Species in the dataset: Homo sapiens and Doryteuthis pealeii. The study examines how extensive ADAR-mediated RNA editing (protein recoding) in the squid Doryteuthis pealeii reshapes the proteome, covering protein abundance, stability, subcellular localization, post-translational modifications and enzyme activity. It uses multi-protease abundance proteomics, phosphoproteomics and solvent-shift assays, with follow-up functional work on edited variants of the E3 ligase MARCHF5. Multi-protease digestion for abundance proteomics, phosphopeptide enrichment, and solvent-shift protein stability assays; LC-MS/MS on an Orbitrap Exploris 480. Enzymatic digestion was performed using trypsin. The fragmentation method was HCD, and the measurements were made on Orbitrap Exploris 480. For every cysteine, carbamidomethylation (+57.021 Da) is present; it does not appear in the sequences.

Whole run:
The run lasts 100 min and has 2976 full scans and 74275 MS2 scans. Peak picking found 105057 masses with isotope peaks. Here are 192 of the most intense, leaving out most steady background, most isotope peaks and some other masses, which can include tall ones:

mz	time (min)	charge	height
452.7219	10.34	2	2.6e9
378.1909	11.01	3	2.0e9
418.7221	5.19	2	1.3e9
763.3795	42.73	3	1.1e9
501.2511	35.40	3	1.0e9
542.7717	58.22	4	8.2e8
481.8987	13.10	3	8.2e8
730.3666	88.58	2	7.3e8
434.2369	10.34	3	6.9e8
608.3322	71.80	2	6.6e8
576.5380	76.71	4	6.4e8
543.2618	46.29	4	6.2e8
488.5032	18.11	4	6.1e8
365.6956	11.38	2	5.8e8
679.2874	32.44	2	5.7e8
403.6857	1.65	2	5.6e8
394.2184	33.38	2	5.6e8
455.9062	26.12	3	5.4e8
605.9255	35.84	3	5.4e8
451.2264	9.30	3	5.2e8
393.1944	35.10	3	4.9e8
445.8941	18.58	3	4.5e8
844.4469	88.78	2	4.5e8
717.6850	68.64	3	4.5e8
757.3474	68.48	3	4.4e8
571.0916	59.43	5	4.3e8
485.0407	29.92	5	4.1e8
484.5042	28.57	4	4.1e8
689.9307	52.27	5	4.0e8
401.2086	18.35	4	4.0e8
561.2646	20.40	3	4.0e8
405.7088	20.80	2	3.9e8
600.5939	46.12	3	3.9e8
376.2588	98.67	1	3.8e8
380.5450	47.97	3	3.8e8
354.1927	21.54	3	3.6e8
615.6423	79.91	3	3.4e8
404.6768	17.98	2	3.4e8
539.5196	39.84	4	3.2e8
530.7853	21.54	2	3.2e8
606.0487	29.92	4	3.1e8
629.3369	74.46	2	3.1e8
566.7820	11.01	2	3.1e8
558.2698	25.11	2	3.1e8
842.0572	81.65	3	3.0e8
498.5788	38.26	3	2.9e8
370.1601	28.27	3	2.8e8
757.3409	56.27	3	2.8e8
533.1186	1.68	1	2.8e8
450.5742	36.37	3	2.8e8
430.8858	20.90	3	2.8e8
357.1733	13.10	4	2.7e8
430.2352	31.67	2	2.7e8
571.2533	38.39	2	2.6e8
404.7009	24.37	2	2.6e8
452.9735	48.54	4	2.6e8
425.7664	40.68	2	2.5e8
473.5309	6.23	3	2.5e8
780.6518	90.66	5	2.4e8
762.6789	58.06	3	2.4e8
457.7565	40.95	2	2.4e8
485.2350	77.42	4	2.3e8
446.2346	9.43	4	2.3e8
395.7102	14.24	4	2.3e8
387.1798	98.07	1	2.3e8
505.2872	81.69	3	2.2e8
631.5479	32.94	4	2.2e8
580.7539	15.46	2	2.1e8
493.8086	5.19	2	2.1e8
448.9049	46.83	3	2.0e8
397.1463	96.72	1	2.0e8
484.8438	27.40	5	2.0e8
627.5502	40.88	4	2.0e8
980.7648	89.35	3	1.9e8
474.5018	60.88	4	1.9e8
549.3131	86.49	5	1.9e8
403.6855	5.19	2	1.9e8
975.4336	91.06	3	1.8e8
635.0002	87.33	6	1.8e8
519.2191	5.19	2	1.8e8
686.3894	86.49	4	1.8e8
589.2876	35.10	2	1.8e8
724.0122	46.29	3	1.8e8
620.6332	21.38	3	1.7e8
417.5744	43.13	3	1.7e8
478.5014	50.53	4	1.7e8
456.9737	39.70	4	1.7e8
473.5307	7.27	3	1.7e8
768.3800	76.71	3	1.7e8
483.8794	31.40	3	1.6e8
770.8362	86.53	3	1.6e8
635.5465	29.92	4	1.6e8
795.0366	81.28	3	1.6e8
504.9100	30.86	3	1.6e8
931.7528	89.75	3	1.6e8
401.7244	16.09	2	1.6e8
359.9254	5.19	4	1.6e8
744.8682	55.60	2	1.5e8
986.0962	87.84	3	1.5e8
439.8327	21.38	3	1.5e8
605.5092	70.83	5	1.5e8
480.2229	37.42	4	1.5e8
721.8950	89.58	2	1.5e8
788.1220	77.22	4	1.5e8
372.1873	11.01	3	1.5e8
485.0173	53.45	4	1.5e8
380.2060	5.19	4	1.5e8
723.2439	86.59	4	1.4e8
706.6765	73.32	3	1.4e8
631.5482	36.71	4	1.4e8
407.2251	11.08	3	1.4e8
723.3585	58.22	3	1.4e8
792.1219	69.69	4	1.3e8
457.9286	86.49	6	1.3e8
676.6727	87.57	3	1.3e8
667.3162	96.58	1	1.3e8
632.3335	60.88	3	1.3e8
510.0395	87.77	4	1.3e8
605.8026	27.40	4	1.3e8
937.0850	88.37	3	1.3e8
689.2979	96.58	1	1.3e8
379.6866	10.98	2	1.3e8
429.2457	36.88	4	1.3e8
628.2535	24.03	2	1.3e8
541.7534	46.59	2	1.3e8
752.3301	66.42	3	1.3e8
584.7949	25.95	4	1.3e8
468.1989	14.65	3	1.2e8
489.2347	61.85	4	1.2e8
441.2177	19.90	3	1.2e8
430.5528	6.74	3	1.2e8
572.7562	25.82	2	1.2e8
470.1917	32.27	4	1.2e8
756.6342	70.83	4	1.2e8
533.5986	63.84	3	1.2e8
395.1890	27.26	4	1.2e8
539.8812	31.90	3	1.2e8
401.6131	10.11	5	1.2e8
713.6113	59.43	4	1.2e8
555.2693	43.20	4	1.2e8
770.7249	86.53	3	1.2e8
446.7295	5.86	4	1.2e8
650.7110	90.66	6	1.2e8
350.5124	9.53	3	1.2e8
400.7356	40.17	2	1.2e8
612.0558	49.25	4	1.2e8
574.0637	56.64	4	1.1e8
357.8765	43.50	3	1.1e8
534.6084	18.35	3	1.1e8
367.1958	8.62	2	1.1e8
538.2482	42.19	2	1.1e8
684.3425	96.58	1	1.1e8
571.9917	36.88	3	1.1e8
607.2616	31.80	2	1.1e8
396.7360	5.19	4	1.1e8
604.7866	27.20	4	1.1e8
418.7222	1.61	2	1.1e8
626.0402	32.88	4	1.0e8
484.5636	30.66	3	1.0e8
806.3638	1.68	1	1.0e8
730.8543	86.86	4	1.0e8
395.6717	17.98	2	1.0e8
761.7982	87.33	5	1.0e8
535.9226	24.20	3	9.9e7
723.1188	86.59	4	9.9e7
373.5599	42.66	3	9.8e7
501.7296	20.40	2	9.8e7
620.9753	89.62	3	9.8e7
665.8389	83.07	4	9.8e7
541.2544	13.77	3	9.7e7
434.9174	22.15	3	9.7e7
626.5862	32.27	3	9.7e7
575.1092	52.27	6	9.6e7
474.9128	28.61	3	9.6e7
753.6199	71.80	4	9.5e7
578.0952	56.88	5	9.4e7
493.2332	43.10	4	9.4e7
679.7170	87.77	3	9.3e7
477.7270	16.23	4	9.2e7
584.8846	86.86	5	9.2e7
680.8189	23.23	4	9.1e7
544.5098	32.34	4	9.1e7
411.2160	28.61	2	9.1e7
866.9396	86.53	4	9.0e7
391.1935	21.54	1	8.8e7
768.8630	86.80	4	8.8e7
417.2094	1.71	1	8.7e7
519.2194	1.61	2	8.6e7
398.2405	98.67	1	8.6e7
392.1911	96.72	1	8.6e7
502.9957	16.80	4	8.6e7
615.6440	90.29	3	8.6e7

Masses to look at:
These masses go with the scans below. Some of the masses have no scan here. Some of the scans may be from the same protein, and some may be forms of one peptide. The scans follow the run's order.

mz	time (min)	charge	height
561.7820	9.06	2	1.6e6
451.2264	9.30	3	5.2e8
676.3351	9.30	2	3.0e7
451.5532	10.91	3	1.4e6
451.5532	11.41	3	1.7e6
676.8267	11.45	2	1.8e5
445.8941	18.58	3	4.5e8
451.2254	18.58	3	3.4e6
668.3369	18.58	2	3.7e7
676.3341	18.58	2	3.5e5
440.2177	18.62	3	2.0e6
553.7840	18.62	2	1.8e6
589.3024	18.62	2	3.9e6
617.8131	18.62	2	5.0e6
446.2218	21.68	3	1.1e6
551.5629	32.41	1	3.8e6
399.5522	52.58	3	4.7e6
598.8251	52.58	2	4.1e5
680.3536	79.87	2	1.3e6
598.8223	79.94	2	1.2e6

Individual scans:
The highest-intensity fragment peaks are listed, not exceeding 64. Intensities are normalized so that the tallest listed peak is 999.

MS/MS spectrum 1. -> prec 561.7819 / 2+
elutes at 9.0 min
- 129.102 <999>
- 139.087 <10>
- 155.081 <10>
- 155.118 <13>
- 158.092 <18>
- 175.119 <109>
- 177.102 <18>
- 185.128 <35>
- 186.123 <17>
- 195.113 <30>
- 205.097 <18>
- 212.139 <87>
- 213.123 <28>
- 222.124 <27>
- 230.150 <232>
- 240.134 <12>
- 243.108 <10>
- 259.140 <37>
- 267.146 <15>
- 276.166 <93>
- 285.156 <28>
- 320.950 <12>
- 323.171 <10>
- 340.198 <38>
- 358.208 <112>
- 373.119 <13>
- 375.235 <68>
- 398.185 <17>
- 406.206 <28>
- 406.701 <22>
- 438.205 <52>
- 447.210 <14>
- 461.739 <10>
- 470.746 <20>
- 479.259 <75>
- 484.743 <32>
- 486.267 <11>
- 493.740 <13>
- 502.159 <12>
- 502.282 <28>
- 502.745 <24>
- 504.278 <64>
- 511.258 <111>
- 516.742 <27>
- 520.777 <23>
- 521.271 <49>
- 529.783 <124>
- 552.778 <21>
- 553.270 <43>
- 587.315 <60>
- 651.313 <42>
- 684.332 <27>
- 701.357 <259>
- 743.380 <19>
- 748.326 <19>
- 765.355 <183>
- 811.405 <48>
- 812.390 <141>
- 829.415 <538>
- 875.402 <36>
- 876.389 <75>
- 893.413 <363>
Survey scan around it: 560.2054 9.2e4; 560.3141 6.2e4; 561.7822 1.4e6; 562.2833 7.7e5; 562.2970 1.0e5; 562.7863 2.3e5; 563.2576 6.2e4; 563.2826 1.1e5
Peak assignments: 829.415 is y7-CH4SO; 893.413 is y7; 701.357 is y6-CH4SO; 230.150 is b2; 765.355 is y6; 529.783 is p-CH4SO++; 358.208 is b3; 511.258 is y8++; 175.119 is y1; 276.166 is y2; 212.139 is b2-H2O; 876.389 is y7-NH3; 479.259 is y8-CH4SO++; 375.235 is y3; 504.278 is y4; 587.315 is y5-CH4SO; 438.205 is y7-H2O++; 553.270 is p-NH3++; 651.313 is y5; 340.198 is b3-H2O; 259.140 is y2-NH3; 875.402 is y7-H2O; 213.123 is b2-NH3; 684.332 is b6-CH4SO; 502.745 is y8-NH3++; 552.778 is p-H2O++; 748.326 is b6; 158.092 is y1-NH3; 447.210 is y7++; 486.267 is y4-H2O
Candidate sequences: {"TKQNM[Oxidation]EVTR": 0.99}
Source protein: 70 kDa neurofilament protein (Q01241, Doryteuthis pealeii)

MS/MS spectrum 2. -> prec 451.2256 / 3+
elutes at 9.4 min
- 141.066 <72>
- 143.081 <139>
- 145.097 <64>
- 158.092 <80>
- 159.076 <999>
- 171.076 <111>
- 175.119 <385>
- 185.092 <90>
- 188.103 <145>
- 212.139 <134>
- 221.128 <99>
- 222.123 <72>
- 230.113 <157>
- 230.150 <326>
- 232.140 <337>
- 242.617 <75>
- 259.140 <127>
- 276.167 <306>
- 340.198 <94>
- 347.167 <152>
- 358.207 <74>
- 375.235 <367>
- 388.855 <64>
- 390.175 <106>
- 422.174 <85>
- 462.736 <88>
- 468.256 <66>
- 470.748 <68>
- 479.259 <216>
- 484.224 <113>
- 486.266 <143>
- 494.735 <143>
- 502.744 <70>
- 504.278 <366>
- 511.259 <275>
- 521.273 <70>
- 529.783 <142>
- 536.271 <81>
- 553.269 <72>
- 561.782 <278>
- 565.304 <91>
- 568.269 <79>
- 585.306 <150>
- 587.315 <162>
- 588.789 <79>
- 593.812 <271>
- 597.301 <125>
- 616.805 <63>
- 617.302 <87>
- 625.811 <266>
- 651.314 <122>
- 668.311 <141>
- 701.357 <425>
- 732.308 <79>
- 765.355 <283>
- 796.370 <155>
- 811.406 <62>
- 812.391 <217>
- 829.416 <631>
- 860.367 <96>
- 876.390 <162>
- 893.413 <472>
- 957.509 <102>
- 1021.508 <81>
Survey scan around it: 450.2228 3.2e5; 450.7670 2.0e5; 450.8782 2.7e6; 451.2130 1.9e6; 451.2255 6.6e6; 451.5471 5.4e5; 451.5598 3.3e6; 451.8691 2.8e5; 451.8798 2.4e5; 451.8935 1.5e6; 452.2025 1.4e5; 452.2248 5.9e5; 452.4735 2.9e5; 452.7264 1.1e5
Relative to scan 1, the neutral mass is about 229.11 Da heavier. Shared peaks include that scan's y1, y2, y3, y4, y5, y6, y7 and y8++. Moved by the same mass: that scan's b3 to 587.315 (b6 here).
Peak assignments: 159.076 is b2; 829.416 is y7-CH4SO; 893.413 is y7; 701.357 is b7; 175.119 is y1; 375.235 is y3; 504.278 is y4; 230.150 is internal-TK; 276.167 is y2; 765.355 is y6; 561.782 is y9++; 511.259 is y8++; 593.812 is y11-CH4SO++; 625.811 is y11++; 479.259 is y8-CH4SO++; 876.390 is y7-NH3; 587.315 is b6; 230.113 is b3; 486.266 is y4-H2O; 529.783 is y9-CH4SO++; 212.139 is internal-TK-H2O; 259.140 is y2-NH3; 597.301 is y10++; 651.314 is y5; 957.509 is y8-CH4SO; 221.128 is b5-H2O++; 565.304 is y10-CH4SO++; 617.302 is y11-NH3++; 1021.508 is y8; 158.092 is y1-NH3; 588.789 is y10-NH3++; 358.207 is y3-NH3; 553.269 is y9-NH3++; 141.066 is b2-H2O; 502.744 is y8-NH3++; 616.805 is y11-H2O++
Candidate sequences: {"TGATKQNM[Oxidation]EVTR": 0.99}
Source protein: 70 kDa neurofilament protein (Q01241, Doryteuthis pealeii)

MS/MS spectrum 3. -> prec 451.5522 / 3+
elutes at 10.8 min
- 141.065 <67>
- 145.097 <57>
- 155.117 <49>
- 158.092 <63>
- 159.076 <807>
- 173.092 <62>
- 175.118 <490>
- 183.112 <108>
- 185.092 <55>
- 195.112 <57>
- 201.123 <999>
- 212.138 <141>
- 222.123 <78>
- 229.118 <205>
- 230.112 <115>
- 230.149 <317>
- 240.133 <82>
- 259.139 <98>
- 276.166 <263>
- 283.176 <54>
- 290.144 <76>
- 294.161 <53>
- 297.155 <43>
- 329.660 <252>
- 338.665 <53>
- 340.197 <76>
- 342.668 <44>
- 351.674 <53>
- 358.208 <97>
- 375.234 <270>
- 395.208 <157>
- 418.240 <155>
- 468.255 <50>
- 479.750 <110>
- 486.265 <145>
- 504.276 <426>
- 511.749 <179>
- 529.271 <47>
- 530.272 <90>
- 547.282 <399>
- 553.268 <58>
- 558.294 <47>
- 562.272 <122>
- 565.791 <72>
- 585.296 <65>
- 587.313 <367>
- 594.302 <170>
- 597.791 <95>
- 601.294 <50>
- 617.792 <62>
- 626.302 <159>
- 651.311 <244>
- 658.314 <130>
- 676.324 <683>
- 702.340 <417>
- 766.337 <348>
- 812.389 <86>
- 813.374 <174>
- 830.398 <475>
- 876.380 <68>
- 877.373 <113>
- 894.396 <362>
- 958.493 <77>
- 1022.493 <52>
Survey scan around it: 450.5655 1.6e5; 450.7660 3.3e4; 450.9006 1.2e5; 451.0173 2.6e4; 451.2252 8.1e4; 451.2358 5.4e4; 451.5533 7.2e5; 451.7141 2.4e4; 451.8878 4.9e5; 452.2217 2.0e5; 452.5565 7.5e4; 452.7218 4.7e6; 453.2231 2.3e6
Relative to scan 2, the neutral mass is about 0.98 Da heavier. The peaks in common include that scan's b2, b3, b6, y1, y2, y3, y4 and y5. Shifted by that mass, divided by the ion's charge: scan 2's b7 to 702.340, y6 to 766.337, y7 to 894.396, y8 to 1022.493, y8++ to 511.749.
Peak assignments: 201.123 is internal-VT; 159.076 is b2; 175.118 is y1; 830.398 is y7-CH4SO; 504.276 is y4; 702.340 is b7; 587.313 is b6; 894.396 is y7; 766.337 is y6; 230.149 is internal-TK; 375.234 is y3; 276.166 is y2; 651.311 is y5; 229.118 is internal-EV; 511.749 is y8++; 594.302 is y11-CH4SO++; 626.302 is y11++; 486.265 is y4-H2O; 212.138 is internal-TK-H2O; 562.272 is y9++; 230.112 is b3; 877.373 is y7-NH3; 479.750 is y8-CH4SO++; 183.112 is internal-VT-H2O; 259.139 is y2-NH3; 358.208 is y3-NH3; 597.791 is y10++; 530.272 is y9-CH4SO++; 958.493 is y8-CH4SO; 565.791 is y10-CH4SO++; 876.380 is y7-H2O; 141.065 is b2-H2O; 158.092 is y1-NH3; 617.792 is y11-NH3++; 173.092 is internal-AT; 553.268 is y9-H2O++; 145.097 is internal-AT-CO; 294.161 is b6++; 351.674 is b7++; 1022.493 is y8; 342.668 is b7-H2O++
Candidate sequences: {"TGATKQN[Deamidated]M[Oxidation]EVTR": 0.99}
Source protein: 70 kDa neurofilament protein (Q01241, Doryteuthis pealeii)

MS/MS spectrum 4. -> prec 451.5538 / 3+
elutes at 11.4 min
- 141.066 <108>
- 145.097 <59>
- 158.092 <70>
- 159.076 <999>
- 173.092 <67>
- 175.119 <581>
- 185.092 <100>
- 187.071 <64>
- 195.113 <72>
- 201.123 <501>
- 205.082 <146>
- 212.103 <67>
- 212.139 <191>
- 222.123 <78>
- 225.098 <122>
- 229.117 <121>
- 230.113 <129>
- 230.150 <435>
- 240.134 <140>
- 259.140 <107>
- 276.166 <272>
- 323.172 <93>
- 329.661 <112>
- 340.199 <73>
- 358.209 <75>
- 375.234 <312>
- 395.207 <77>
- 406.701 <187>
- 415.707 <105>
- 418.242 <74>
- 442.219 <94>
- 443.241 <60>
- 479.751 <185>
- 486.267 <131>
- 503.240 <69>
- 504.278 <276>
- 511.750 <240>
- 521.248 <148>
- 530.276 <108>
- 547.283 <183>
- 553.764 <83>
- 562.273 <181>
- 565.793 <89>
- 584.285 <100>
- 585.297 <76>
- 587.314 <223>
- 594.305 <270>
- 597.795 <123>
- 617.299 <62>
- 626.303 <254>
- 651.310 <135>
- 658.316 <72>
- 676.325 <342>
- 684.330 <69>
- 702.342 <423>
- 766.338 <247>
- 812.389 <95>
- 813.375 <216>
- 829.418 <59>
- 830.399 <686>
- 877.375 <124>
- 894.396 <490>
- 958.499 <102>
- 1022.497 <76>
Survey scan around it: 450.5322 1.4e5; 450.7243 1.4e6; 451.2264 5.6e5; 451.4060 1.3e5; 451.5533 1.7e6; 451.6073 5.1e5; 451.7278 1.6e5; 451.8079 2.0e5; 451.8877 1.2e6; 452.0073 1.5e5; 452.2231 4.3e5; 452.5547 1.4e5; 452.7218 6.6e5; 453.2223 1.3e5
Same precursor as scan 3. Shared peaks include that scan's y5, y6, y7, y8, y8++, y9++, y10++ and y11++.
Peak assignments: 159.076 is b2; 830.399 is y7-CH4SO; 175.119 is y1; 201.123 is internal-VT; 894.396 is y7; 230.150 is internal-TK; 702.342 is b7; 375.234 is y3; 504.278 is y4; 276.166 is y2; 594.305 is y11-CH4SO++; 626.303 is y11++; 766.338 is y6; 511.750 is y8++; 587.314 is b6; 212.139 is internal-TK-H2O; 479.751 is y8-CH4SO++; 562.273 is y9++; 651.310 is y5; 486.267 is y4-H2O; 230.113 is b3; 877.375 is y7-NH3; 597.795 is y10++; 229.117 is internal-EV; 141.066 is b2-H2O; 530.276 is y9-CH4SO++; 259.140 is y2-NH3; 958.499 is y8-CH4SO; 565.793 is y10-CH4SO++; 553.764 is y9-NH3++; 1022.497 is y8; 358.209 is y3-NH3; 158.092 is y1-NH3; 684.330 is b7-H2O; 503.240 is y8-NH3++; 212.103 is b3-H2O; 173.092 is internal-AT; 617.299 is y11-H2O++; 145.097 is internal-AT-CO
Candidate sequences: {"TGATKQN[Deamidated]M[Oxidation]EVTR": 0.99}
Source protein: 70 kDa neurofilament protein (Q01241, Doryteuthis pealeii)

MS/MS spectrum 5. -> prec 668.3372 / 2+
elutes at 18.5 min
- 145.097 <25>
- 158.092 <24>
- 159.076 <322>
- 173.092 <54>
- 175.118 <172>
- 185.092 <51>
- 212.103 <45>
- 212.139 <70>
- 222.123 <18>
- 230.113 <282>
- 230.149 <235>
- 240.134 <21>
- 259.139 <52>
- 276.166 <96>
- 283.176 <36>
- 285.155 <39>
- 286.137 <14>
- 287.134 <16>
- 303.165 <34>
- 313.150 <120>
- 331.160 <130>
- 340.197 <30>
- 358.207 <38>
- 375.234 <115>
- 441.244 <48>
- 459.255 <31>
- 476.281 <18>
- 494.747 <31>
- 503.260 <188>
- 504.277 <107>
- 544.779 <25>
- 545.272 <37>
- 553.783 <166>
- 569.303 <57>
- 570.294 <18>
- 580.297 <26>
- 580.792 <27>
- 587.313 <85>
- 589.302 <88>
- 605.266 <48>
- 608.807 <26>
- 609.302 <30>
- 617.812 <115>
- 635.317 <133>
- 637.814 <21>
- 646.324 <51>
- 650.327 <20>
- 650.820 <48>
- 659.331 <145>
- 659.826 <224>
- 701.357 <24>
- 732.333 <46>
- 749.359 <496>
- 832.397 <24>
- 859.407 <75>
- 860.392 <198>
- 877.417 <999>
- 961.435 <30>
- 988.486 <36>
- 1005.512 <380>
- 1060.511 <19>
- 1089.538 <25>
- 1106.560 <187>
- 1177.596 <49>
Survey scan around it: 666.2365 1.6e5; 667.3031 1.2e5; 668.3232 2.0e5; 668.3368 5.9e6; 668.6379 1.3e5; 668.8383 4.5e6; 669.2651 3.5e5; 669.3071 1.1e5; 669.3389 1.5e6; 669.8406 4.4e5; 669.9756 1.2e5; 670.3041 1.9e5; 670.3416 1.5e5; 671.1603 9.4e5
Against scan 2, the neutral mass is about 16.00 Da lighter. The peaks in common include that scan's b2, b3, b6, b7, y1, y2, y3 and y4. Shifted by that mass, divided by the ion's charge: scan 2's y5 to 635.317, y6 to 749.359, y7 to 877.417, y8 to 1005.512, y8++ to 503.260.
Peak assignments: 877.417 is y7; 749.359 is y6; 1005.512 is y8; 159.076 is b2; 230.113 is b3; 230.149 is internal-TK; 659.826 is p-NH3++; 860.392 is y7-NH3; 503.260 is y8++; 1106.560 is y9; 175.118 is y1; 553.783 is y9++; 659.331 is p-H2O++; 635.317 is y5; 331.160 is b4; 313.150 is b4-H2O; 375.234 is y3; 617.812 is y11++; 504.277 is y4; 276.166 is y2; 589.302 is y10++; 587.313 is b6; 859.407 is y7-H2O; 212.139 is internal-TK-H2O; 569.303 is b6-H2O; 173.092 is internal-AT; 259.139 is y2-NH3; 1177.596 is y10; 441.244 is b5-H2O; 732.333 is y6-NH3; 212.103 is b3-H2O; 285.155 is b6-H2O++; 358.207 is y3-NH3; 545.272 is y9-NH3++; 988.486 is y8-NH3; 303.165 is a4; 459.255 is b5; 494.747 is y8-NH3++; 609.302 is y11-NH3++; 961.435 is b9; 580.792 is y10-NH3++; 608.807 is y11-H2O++; 580.297 is y10-H2O++; 544.779 is y9-H2O++; 145.097 is internal-AT-CO; 1089.538 is y9-NH3; 701.357 is b7; 832.397 is b8; 158.092 is y1-NH3; 1060.511 is b10
Candidate sequences: {"TGATKQNMEVTR": 0.99}
Source protein: 70 kDa neurofilament protein (Q01241, Doryteuthis pealeii)

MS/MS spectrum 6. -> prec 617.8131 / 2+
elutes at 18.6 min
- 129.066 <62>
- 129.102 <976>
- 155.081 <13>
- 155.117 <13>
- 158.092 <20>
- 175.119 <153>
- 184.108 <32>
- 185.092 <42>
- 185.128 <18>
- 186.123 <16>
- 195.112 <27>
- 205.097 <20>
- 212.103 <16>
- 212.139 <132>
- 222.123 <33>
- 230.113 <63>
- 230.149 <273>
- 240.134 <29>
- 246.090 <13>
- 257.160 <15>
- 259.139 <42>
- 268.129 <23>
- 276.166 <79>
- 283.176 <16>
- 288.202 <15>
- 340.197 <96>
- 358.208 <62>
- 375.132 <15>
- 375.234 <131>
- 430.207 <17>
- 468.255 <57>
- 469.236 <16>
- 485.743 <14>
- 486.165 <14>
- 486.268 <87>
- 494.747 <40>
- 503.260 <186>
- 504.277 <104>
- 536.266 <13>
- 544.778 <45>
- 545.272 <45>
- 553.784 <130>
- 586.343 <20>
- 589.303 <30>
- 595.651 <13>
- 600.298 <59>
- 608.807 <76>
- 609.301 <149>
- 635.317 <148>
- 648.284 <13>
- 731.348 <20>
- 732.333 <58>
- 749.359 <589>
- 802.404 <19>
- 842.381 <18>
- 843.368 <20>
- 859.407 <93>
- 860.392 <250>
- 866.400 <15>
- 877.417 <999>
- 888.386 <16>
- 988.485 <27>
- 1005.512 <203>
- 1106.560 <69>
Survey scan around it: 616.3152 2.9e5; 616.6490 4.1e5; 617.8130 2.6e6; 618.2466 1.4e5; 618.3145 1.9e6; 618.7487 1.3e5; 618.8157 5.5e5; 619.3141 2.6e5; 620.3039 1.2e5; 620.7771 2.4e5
Compared with scan 5, the neutral mass is about 101.05 Da lighter. Shared peaks include scan 5's y5, y6, y7, y8, y8++, y9, y9++ and y10++. Shifted by that mass: that scan's b3 to 129.066 (b2 here), b4 to 230.113 (b3 here), b5 to 358.208 (b4 here), b6 to 486.268 (b5 here), b8 to 731.348 (b7 here).
Peak assignments: 877.417 is y7; 749.359 is y6; 230.149 is internal-TK; 860.392 is b8; 1005.512 is y8; 503.260 is y8++; 175.119 is y1; 609.301 is p-NH3++; 635.317 is y5; 212.139 is internal-TK-H2O; 375.234 is y3; 553.784 is y9++; 504.277 is y4; 340.197 is b4-H2O; 859.407 is y7-H2O; 486.268 is b5; 276.166 is y2; 608.807 is p-H2O++; 1106.560 is y9; 230.113 is b3; 129.066 is b2; 358.208 is b4; 732.333 is y6-NH3; 468.255 is b5-H2O; 545.272 is y9-NH3++; 544.778 is y9-H2O++; 259.139 is y2-NH3; 494.747 is y8-NH3++; 589.303 is y10++; 988.485 is y8-NH3; 843.368 is b8-NH3; 158.092 is y1-NH3; 731.348 is b7; 842.381 is b8-H2O; 430.207 is y7-H2O++; 212.103 is b3-H2O; 469.236 is b5-NH3; 257.160 is internal-KQ; 375.132 is internal-NME; 246.090 is internal-NM
Candidate sequences: {"GATKQNMEVTR": 0.99}
Source protein: 70 kDa neurofilament protein (Q01241, Doryteuthis pealeii)

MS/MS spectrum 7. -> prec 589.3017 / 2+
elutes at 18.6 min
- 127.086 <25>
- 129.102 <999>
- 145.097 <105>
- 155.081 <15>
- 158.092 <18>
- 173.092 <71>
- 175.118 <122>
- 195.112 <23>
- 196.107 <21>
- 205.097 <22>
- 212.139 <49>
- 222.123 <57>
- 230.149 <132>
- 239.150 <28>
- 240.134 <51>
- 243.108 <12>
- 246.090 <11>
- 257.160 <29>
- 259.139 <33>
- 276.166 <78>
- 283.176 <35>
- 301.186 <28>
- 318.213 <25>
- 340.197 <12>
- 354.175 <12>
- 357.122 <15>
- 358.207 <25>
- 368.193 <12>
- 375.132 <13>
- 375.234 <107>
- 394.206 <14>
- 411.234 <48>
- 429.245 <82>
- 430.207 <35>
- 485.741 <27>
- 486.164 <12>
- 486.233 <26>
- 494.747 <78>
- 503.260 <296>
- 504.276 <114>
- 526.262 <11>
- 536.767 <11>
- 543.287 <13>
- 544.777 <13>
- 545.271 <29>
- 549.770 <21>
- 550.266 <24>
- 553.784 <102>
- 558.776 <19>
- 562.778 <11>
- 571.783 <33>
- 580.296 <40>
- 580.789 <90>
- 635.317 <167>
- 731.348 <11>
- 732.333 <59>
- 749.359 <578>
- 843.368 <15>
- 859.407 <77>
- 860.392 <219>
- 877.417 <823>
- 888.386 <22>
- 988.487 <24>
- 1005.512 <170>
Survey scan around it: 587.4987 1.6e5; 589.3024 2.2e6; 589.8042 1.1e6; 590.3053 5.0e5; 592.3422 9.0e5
Relative to scan 6, the neutral mass is about 57.02 Da lighter. The two peak together, so the shorter may have broken off the longer in the ion source. Recurring here: scan 6's y3, y4, y5, y6, y7, y8, y8++ and y9++. Shifted by that mass: that scan's b3 to 173.092 (b2 here), b4 to 301.186 (b3 here), b5 to 429.245 (b4 here).
Peak assignments: 877.417 is y7; 749.359 is y6; 503.260 is y8++; 860.392 is y7-NH3; 1005.512 is y8; 635.317 is y5; 230.149 is internal-TK; 175.118 is y1; 504.276 is y4; 375.234 is y3; 145.097 is a2; 553.784 is y9++; 580.789 is p-NH3++; 429.245 is b4; 494.747 is y8-NH3++; 276.166 is y2; 859.407 is y7-H2O; 173.092 is b2; 732.333 is y6-NH3; 212.139 is internal-TK-H2O; 411.234 is b4-H2O; 580.296 is p-H2O++; 430.207 is y7-H2O++; 283.176 is b3-H2O; 259.139 is y2-NH3; 257.160 is internal-KQ; 545.271 is y9-NH3++; 301.186 is b3; 358.207 is y3-NH3; 988.487 is y8-NH3; 158.092 is y1-NH3; 357.122 is internal-NME-H2O; 155.081 is b2-H2O; 543.287 is b5; 544.777 is y9-H2O++; 375.132 is internal-NME; 243.108 is internal-QN; 526.262 is b5-NH3; 246.090 is internal-NM; 731.348 is y6-H2O
Candidate sequences: {"ATKQNMEVTR": 0.99}
Source protein: 70 kDa neurofilament protein (Q01241, Doryteuthis pealeii)

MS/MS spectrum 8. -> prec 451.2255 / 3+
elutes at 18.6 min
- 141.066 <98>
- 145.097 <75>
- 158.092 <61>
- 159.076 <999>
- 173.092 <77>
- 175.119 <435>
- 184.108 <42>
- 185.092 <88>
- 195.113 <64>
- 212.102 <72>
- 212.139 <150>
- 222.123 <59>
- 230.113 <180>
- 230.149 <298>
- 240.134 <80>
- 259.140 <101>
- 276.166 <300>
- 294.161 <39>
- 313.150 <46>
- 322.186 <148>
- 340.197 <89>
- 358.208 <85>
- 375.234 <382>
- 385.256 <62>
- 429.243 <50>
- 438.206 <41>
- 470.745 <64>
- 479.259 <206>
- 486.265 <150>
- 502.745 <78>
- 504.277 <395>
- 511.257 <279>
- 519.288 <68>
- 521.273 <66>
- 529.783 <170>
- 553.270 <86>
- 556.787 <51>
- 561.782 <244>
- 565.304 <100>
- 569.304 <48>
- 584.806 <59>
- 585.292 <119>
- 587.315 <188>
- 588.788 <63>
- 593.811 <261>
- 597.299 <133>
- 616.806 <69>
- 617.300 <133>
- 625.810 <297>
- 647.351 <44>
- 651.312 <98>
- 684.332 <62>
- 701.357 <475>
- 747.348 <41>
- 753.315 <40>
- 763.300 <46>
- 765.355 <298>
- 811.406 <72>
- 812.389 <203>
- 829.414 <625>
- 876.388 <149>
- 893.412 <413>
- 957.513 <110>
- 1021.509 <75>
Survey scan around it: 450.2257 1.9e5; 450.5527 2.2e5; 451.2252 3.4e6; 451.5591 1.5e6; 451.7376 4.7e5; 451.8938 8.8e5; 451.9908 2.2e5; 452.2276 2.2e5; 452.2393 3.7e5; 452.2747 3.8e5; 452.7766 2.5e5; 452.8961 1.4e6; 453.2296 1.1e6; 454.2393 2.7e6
Same precursor as scan 2, but 9 min later. Recurring here: scan 2's y5, y6, y7, y8, y8++, y9++, y10++ and y11++.
Peak assignments: 159.076 is b2; 829.414 is y7-CH4SO; 701.357 is b7; 175.119 is y1; 893.412 is y7; 504.277 is y4; 375.234 is y3; 276.166 is y2; 230.149 is internal-TK; 765.355 is y6; 625.810 is y11++; 511.257 is y8++; 593.811 is y11-CH4SO++; 561.782 is y9++; 479.259 is y8-CH4SO++; 587.315 is b6; 230.113 is b3; 529.783 is y9-CH4SO++; 212.139 is internal-TK-H2O; 486.265 is y4-H2O; 876.388 is y7-NH3; 617.300 is y11-NH3++; 597.299 is y10++; 957.513 is y8-CH4SO; 259.140 is y2-NH3; 565.304 is y10-CH4SO++; 651.312 is y5; 141.066 is b2-H2O; 553.270 is y9-NH3++; 358.208 is y3-NH3; 502.745 is y8-NH3++; 173.092 is internal-AT; 1021.509 is y8; 145.097 is internal-AT-CO; 212.102 is b3-H2O; 616.806 is y11-H2O++; 588.788 is y10-NH3++; 684.332 is b7-NH3; 158.092 is y1-NH3; 429.243 is internal-ATKQ; 569.304 is b6-H2O; 313.150 is b4-H2O; 438.206 is y7-H2O++; 747.348 is y6-H2O; 294.161 is b6++
Candidate sequences: {"TGATKQNM[Oxidation]EVTR": 0.99}
Source protein: 70 kDa neurofilament protein (Q01241, Doryteuthis pealeii)

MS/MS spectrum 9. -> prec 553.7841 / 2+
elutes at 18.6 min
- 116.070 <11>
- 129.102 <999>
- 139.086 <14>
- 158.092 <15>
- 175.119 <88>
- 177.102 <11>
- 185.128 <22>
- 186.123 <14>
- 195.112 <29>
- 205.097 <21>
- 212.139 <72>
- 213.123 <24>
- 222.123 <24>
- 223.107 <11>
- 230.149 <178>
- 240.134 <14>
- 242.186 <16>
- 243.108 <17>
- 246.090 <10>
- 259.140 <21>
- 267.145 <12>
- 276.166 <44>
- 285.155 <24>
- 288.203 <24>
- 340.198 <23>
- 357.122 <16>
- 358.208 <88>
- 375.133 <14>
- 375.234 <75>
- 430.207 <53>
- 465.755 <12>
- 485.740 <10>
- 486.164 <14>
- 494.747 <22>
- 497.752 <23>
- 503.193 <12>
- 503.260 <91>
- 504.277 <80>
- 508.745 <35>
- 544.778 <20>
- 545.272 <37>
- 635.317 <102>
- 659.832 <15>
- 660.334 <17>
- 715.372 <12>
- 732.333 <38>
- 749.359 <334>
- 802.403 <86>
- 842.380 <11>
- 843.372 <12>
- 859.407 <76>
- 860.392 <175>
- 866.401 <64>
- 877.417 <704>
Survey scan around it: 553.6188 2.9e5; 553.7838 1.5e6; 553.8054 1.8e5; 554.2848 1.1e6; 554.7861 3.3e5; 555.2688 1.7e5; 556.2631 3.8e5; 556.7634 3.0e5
Relative to scan 1, this peptide measures about 16.00 Da lighter. The peaks in common include scan 1's b2, b3, y1, y2, y3 and y4. Moved by the same mass, divided by the ion's charge: that scan's b6 to 732.333, y5 to 635.317, y6 to 749.359, y7 to 877.417, y8++ to 503.260.
Peak assignments: 877.417 is y7; 749.359 is y6; 230.149 is b2; 860.392 is y7-NH3; 635.317 is y5; 503.260 is y8++; 175.119 is y1; 358.208 is b3; 504.277 is y4; 859.407 is y7-H2O; 375.234 is y3; 212.139 is b2-H2O; 430.207 is y7-H2O++; 276.166 is y2; 732.333 is b6; 545.272 is p-NH3++; 213.123 is b2-NH3; 340.198 is b3-H2O; 494.747 is y8-NH3++; 259.140 is y2-NH3; 544.778 is p-H2O++; 243.108 is internal-QN; 357.122 is internal-NME-H2O; 158.092 is y1-NH3; 375.133 is internal-NME; 503.193 is internal-QNME; 246.090 is internal-NM
Candidate sequences: {"TKQNMEVTR": 0.99}
Source protein: 70 kDa neurofilament protein (Q01241, Doryteuthis pealeii)

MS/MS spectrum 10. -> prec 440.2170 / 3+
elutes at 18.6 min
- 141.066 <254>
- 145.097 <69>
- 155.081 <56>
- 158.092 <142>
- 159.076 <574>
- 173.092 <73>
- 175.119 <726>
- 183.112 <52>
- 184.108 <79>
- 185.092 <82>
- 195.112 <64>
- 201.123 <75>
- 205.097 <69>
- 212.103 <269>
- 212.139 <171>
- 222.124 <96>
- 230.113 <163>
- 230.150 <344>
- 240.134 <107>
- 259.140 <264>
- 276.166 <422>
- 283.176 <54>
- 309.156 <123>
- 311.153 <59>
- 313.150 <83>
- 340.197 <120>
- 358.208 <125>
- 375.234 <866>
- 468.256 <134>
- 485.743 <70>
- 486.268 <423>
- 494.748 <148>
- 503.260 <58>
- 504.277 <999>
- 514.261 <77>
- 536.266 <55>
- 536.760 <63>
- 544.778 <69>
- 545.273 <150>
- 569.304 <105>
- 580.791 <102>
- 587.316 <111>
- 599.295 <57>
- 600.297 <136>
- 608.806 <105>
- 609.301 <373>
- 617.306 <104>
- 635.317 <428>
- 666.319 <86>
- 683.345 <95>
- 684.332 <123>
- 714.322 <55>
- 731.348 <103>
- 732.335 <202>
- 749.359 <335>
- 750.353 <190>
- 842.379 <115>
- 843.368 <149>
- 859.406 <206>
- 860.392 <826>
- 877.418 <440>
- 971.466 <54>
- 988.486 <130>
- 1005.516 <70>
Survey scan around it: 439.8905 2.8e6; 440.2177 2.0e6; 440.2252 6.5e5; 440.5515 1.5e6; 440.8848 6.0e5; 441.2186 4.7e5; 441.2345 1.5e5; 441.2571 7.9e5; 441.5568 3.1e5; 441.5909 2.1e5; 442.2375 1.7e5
Peak assignments: none made
Candidate sequences: no reliable match

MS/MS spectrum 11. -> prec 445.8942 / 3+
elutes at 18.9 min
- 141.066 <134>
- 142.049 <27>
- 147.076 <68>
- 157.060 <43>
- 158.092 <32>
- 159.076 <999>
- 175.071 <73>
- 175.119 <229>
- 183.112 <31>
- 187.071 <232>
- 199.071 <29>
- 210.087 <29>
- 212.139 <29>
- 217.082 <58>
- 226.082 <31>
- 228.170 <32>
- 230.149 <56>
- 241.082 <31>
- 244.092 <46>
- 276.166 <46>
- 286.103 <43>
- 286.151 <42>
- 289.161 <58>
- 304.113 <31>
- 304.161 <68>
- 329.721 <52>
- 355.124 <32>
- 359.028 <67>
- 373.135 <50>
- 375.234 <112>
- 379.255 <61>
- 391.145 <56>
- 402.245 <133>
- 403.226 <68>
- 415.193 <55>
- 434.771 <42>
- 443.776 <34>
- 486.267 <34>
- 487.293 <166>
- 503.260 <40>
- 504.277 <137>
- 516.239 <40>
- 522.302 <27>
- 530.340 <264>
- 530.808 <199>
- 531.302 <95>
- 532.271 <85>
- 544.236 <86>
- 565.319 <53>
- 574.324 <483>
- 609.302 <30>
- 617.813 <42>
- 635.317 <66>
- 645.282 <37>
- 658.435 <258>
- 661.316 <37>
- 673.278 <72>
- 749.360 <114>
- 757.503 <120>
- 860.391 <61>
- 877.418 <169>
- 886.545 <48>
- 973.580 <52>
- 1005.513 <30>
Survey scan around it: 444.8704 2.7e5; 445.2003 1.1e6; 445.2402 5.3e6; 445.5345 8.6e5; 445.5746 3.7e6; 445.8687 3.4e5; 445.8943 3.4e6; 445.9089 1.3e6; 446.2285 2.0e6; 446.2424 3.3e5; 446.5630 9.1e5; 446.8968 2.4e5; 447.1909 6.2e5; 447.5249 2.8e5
The same neutral mass as scan 5, in a different charge state and at about the same time. Shared peaks include scan 5's y3, y4, y5, y6, y7, y8, y8++ and y11++.
Peak assignments: 159.076 is b2; 175.119 is y1; 877.418 is y7; 504.277 is y4; 141.066 is b2-H2O; 749.360 is y6; 375.234 is y3; 635.317 is y5; 860.391 is y7-NH3; 276.166 is y2; 617.813 is y11++; 503.260 is y8++; 486.267 is y4-H2O; 158.092 is y1-NH3; 1005.513 is y8; 609.302 is y11-NH3++
Candidate sequences: {"TGATKQNMEVTR": 0.99}
Source protein: 70 kDa neurofilament protein (Q01241, Doryteuthis pealeii)

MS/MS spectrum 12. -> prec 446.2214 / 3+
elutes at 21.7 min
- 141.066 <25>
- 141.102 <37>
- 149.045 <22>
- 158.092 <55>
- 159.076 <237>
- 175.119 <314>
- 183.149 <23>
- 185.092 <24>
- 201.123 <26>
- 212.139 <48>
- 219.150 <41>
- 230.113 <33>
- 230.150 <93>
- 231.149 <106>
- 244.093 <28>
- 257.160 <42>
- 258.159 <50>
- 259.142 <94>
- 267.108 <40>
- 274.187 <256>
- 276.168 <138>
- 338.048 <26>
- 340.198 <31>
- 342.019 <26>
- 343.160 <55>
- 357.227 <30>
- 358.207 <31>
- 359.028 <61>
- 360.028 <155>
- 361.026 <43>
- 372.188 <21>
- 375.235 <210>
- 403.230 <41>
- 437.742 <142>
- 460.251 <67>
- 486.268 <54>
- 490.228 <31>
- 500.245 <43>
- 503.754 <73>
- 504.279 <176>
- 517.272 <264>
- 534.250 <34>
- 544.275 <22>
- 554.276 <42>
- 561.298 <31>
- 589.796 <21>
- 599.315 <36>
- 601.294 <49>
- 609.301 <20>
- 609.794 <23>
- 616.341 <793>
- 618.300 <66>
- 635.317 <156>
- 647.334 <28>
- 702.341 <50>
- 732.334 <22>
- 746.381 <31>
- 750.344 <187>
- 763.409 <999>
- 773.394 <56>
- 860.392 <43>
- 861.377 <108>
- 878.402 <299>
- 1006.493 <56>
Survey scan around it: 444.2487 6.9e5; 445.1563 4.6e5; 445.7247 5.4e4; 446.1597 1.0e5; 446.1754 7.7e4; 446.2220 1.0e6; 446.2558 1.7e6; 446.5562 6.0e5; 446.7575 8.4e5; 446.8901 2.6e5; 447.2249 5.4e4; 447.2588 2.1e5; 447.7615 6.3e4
Compared with scan 11, the neutral mass is about 0.98 Da heavier. Shared peaks include scan 11's b2, y1, y2, y3, y4 and y5. Shifted by that mass, divided by the ion's charge: scan 11's y6 to 750.344, y7 to 878.402, y8 to 1006.493, y8++ to 503.754, y11++ to 618.300.
Peak assignments: 175.119 is y1; 878.402 is y7; 159.076 is b2; 375.235 is y3; 750.344 is y6; 504.279 is y4; 635.317 is y5; 276.168 is y2; 861.377 is y7-NH3; 259.142 is y2-NH3; 230.150 is internal-TK; 503.754 is y8++; 618.300 is y11++; 1006.493 is y8; 343.160 is b7-NH3++; 158.092 is y1-NH3; 486.268 is y4-H2O; 702.341 is b7; 212.139 is internal-TK-H2O; 860.392 is y7-H2O; 257.160 is internal-KQ; 554.276 is y9++; 230.113 is b3; 358.207 is y3-NH3; 357.227 is y3-H2O; 244.093 is internal-QN[Deamidated]; 201.123 is internal-VT; 141.066 is b2-H2O; 609.794 is y11-NH3++; 732.334 is y6-H2O; 372.188 is internal-KQN[Deamidated]; 589.796 is y10++; 609.301 is y11-H2O++
Candidate sequences: {"TGATKQN[Deamidated]MEVTR": 0.99}
Source protein: 70 kDa neurofilament protein (Q01241, Doryteuthis pealeii)

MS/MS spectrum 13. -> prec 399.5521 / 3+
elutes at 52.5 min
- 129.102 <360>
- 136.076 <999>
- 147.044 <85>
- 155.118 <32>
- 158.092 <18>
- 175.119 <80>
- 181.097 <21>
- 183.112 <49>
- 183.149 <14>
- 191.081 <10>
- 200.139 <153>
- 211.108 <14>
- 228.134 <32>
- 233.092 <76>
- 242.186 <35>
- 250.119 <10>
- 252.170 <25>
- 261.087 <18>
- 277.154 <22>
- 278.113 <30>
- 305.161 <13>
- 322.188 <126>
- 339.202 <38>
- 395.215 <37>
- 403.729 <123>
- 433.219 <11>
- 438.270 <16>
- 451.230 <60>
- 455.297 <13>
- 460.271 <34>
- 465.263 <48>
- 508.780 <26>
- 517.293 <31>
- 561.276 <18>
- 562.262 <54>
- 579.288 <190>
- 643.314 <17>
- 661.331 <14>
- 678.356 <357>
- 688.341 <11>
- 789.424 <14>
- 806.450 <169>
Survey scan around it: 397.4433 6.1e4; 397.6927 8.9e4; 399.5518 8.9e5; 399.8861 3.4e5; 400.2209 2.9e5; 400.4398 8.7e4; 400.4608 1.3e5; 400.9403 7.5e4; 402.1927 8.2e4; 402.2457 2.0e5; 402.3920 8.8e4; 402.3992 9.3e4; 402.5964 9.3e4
Peak assignments: 136.076 is Imm-Y; 678.356 is y5; 579.288 is y4; 806.450 is y6; 200.139 is internal-NL-CO; 322.188 is y2; 403.729 is y6++; 175.119 is y1; 451.230 is y3; 562.262 is y4-NH3; 395.215 is y6-NH3++; 242.186 is internal-LK; 460.271 is y7++; 228.134 is internal-NL; 517.293 is y8++; 278.113 is b2; 508.780 is y8-NH3++; 561.276 is y4-H2O; 158.092 is y1-NH3; 261.087 is b2-NH3; 661.331 is y5-NH3; 789.424 is y6-NH3; 455.297 is internal-NLKV; 305.161 is y2-NH3; 433.219 is y3-H2O; 250.119 is a2
Candidate sequences: {"YNLKVQEFR": 0.99}
Source protein: 70 kDa neurofilament protein (Q01241, Doryteuthis pealeii)

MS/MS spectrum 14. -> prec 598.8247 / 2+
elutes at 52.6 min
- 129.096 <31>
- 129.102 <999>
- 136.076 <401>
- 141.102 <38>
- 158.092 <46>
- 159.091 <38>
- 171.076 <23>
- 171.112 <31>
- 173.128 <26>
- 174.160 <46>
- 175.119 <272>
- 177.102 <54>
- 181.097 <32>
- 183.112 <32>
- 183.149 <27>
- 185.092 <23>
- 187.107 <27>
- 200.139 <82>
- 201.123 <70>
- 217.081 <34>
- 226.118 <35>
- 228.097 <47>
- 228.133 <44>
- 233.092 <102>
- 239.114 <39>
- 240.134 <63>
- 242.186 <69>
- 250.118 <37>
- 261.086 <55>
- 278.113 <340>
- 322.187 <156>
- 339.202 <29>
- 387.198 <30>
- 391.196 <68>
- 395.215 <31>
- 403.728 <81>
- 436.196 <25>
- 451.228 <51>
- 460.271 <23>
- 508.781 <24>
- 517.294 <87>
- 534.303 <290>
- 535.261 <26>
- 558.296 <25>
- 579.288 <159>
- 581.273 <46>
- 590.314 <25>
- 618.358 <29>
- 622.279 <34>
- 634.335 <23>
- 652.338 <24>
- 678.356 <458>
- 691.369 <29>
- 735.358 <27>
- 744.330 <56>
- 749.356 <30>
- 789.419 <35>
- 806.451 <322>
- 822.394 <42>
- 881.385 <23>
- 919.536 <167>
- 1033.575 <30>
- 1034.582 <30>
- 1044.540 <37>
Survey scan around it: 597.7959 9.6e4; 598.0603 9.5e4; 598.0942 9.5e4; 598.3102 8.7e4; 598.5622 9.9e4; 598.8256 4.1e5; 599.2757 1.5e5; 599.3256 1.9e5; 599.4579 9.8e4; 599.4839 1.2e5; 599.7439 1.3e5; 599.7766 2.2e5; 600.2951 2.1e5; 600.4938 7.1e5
Same neutral mass as scan 13, in a different charge state and at about the same time. The peaks in common include scan 13's y2, y3, y4, y5, y6, y6++, y7++ and y8++.
Peak assignments: 678.356 is y5; 136.076 is Imm-Y; 278.113 is b2; 806.451 is y6; 175.119 is y1; 919.536 is y7; 579.288 is y4; 322.187 is y2; 517.294 is y8++; 200.139 is internal-NL-CO; 403.728 is y6++; 242.186 is internal-LK; 391.196 is b3; 261.086 is b2-NH3; 451.228 is y3; 158.092 is y1-NH3; 228.133 is internal-NL; 250.118 is a2; 789.419 is y6-NH3; 395.215 is y6-NH3++; 1034.582 is y8 isotope; 1033.575 is y8; 618.358 is b5; 590.314 is p-NH3++; 508.781 is y8-NH3++; 460.271 is y7++
Candidate sequences: {"YNLKVQEFR": 0.99}
Source protein: 70 kDa neurofilament protein (Q01241, Doryteuthis pealeii)

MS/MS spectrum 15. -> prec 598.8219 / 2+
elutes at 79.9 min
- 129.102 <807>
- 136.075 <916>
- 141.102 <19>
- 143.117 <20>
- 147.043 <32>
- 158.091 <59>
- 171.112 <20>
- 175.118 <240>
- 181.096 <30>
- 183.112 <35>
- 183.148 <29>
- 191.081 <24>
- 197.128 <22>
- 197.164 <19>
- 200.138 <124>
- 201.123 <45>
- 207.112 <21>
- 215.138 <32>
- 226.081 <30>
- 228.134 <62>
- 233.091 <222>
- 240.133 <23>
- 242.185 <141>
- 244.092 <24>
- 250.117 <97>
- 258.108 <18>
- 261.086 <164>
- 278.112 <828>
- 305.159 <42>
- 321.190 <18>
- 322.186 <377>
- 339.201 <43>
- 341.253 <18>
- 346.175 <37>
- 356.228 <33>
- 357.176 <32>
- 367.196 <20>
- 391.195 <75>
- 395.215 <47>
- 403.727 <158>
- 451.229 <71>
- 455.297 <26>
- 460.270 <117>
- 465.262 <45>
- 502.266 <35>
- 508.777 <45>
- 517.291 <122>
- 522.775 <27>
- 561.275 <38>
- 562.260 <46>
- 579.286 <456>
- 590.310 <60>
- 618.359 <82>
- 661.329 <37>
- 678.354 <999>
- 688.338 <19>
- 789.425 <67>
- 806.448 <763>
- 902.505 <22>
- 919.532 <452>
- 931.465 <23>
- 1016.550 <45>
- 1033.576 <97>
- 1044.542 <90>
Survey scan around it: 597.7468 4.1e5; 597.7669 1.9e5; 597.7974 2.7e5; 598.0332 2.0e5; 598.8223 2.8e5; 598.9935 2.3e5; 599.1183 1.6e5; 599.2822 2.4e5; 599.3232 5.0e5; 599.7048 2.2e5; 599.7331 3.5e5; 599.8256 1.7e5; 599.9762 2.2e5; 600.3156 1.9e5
The same neutral mass as scan 13, at another charge, but 27 min later. Recurring here: that scan's y2, y3, y4, y5, y6, y6++, y7++ and y8++.
Peak assignments: 678.354 is y5; 136.075 is Imm-Y; 278.112 is b2; 806.448 is y6; 579.286 is y4; 919.532 is y7; 322.186 is y2; 175.118 is y1; 261.086 is b2-NH3; 403.727 is y6++; 242.185 is internal-LK; 200.138 is internal-NL-CO; 517.291 is y8++; 460.270 is y7++; 250.117 is a2; 1033.576 is y8; 618.359 is b5; 391.195 is b3; 451.229 is y3; 789.425 is y6-NH3; 228.134 is internal-NL; 590.310 is p-NH3++; 158.091 is y1-NH3; 395.215 is y6-NH3++; 562.260 is y4-NH3; 508.777 is y8-NH3++; 1016.550 is y8-NH3; 305.159 is y2-NH3; 561.275 is y4-H2O; 661.329 is y5-NH3; 502.266 is b4-NH3; 356.228 is internal-NLK; 357.176 is internal-VQE; 455.297 is internal-NLKV; 902.505 is y7-NH3; 341.253 is internal-LKV; 258.108 is internal-QE
Candidate sequences: {"YNLKVQEFR": 0.99}
Source protein: 70 kDa neurofilament protein (Q01241, Doryteuthis pealeii)

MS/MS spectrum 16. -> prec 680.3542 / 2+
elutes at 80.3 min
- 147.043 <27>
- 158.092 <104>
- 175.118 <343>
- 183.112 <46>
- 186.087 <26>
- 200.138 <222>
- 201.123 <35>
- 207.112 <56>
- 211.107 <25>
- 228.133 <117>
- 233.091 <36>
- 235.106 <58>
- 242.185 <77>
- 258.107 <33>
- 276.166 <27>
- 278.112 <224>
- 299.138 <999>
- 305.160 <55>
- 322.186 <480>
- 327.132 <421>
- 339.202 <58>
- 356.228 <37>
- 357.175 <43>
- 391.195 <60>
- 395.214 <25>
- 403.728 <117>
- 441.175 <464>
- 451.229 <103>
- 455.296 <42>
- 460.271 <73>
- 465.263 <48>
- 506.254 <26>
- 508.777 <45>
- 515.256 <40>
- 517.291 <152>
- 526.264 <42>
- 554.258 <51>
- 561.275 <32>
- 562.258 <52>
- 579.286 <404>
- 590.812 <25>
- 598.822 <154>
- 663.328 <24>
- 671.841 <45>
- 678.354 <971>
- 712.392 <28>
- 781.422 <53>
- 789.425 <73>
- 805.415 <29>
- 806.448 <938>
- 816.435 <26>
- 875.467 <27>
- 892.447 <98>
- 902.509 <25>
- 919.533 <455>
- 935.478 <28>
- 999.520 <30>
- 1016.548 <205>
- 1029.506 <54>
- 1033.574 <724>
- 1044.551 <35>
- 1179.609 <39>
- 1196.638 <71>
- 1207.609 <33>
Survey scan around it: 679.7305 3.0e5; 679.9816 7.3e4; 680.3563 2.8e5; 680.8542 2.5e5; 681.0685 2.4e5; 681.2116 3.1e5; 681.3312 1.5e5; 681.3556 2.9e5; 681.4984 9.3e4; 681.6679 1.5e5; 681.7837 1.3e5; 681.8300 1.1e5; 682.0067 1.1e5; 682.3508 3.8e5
Against scan 14, this peptide measures about 163.06 Da heavier. Recurring here: scan 14's y4, y5, y6, y6++, y7, y7++, y8 and y8++. Shifted by that mass: scan 14's b2 to 441.175 (b3 here), b3 to 554.258 (b4 here), b5 to 781.422 (b6 here).
Peak assignments: 299.138 is a2; 678.354 is y5; 806.448 is y6; 1033.574 is y8; 322.186 is y2; 441.175 is b3; 919.533 is y7; 327.132 is b2; 579.286 is y4; 175.118 is y1; 278.112 is internal-YN; 200.138 is internal-NL-CO; 1016.548 is y8-NH3; 598.822 is y9++; 517.291 is y8++; 228.133 is internal-NL; 403.728 is y6++; 158.092 is y1-NH3; 451.229 is y3; 892.447 is b7-NH3; 242.185 is internal-LK; 789.425 is y6-NH3; 460.271 is y7++; 1196.638 is y9; 391.195 is internal-YNL; 305.160 is y2-NH3; 781.422 is b6; 562.258 is y4-NH3; 554.258 is b4; 508.777 is y8-NH3++; 671.841 is p-NH3++; 357.175 is internal-VQE; 526.264 is a4; 455.296 is internal-NLKV; 1179.609 is y9-NH3; 356.228 is internal-NLK; 258.107 is internal-QE; 561.275 is y4-H2O; 902.509 is y7-NH3; 395.214 is y6-NH3++
Candidate sequences: {"YYNLKVQEFR": 0.99}
Source protein: 70 kDa neurofilament protein (Q01241, Doryteuthis pealeii)

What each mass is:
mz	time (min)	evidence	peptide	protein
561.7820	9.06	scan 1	TKQNM[Oxidation]EVTR	70 kDa neurofilament protein (Q01241)
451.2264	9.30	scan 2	TGATKQNM[Oxidation]EVTR	70 kDa neurofilament protein (Q01241)
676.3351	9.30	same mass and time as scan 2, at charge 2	TGATKQNM[Oxidation]EVTR	70 kDa neurofilament protein (Q01241)
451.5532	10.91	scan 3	TGATKQN[Deamidated]M[Oxidation]EVTR	70 kDa neurofilament protein (Q01241)
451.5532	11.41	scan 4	TGATKQN[Deamidated]M[Oxidation]EVTR	70 kDa neurofilament protein (Q01241)
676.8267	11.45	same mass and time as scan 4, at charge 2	TGATKQN[Deamidated]M[Oxidation]EVTR	70 kDa neurofilament protein (Q01241)
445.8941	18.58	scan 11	TGATKQNMEVTR	70 kDa neurofilament protein (Q01241)
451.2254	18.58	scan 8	TGATKQNM[Oxidation]EVTR	70 kDa neurofilament protein (Q01241)
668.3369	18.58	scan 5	TGATKQNMEVTR	70 kDa neurofilament protein (Q01241)
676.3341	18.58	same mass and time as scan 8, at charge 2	TGATKQNM[Oxidation]EVTR	70 kDa neurofilament protein (Q01241)
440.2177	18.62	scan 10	no label	-
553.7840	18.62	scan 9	TKQNMEVTR	70 kDa neurofilament protein (Q01241)
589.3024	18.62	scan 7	ATKQNMEVTR	70 kDa neurofilament protein (Q01241)
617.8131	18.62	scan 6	GATKQNMEVTR	70 kDa neurofilament protein (Q01241)
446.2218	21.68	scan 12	TGATKQN[Deamidated]MEVTR	70 kDa neurofilament protein (Q01241)
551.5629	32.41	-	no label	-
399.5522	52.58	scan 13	YNLKVQEFR	70 kDa neurofilament protein (Q01241)
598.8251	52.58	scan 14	YNLKVQEFR	70 kDa neurofilament protein (Q01241)
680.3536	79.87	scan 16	YYNLKVQEFR	70 kDa neurofilament protein (Q01241)
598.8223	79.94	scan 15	YNLKVQEFR	70 kDa neurofilament protein (Q01241)

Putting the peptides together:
- Scans 1, 2, 3, 4, 5, 6, 7, 8, 9, 11, 12, 13, 14, 15 and 16: 6 peptides of 70 kDa neurofilament protein (Q01241, Doryteuthis pealeii). These scans cover residues 328-349 of its 615 residues.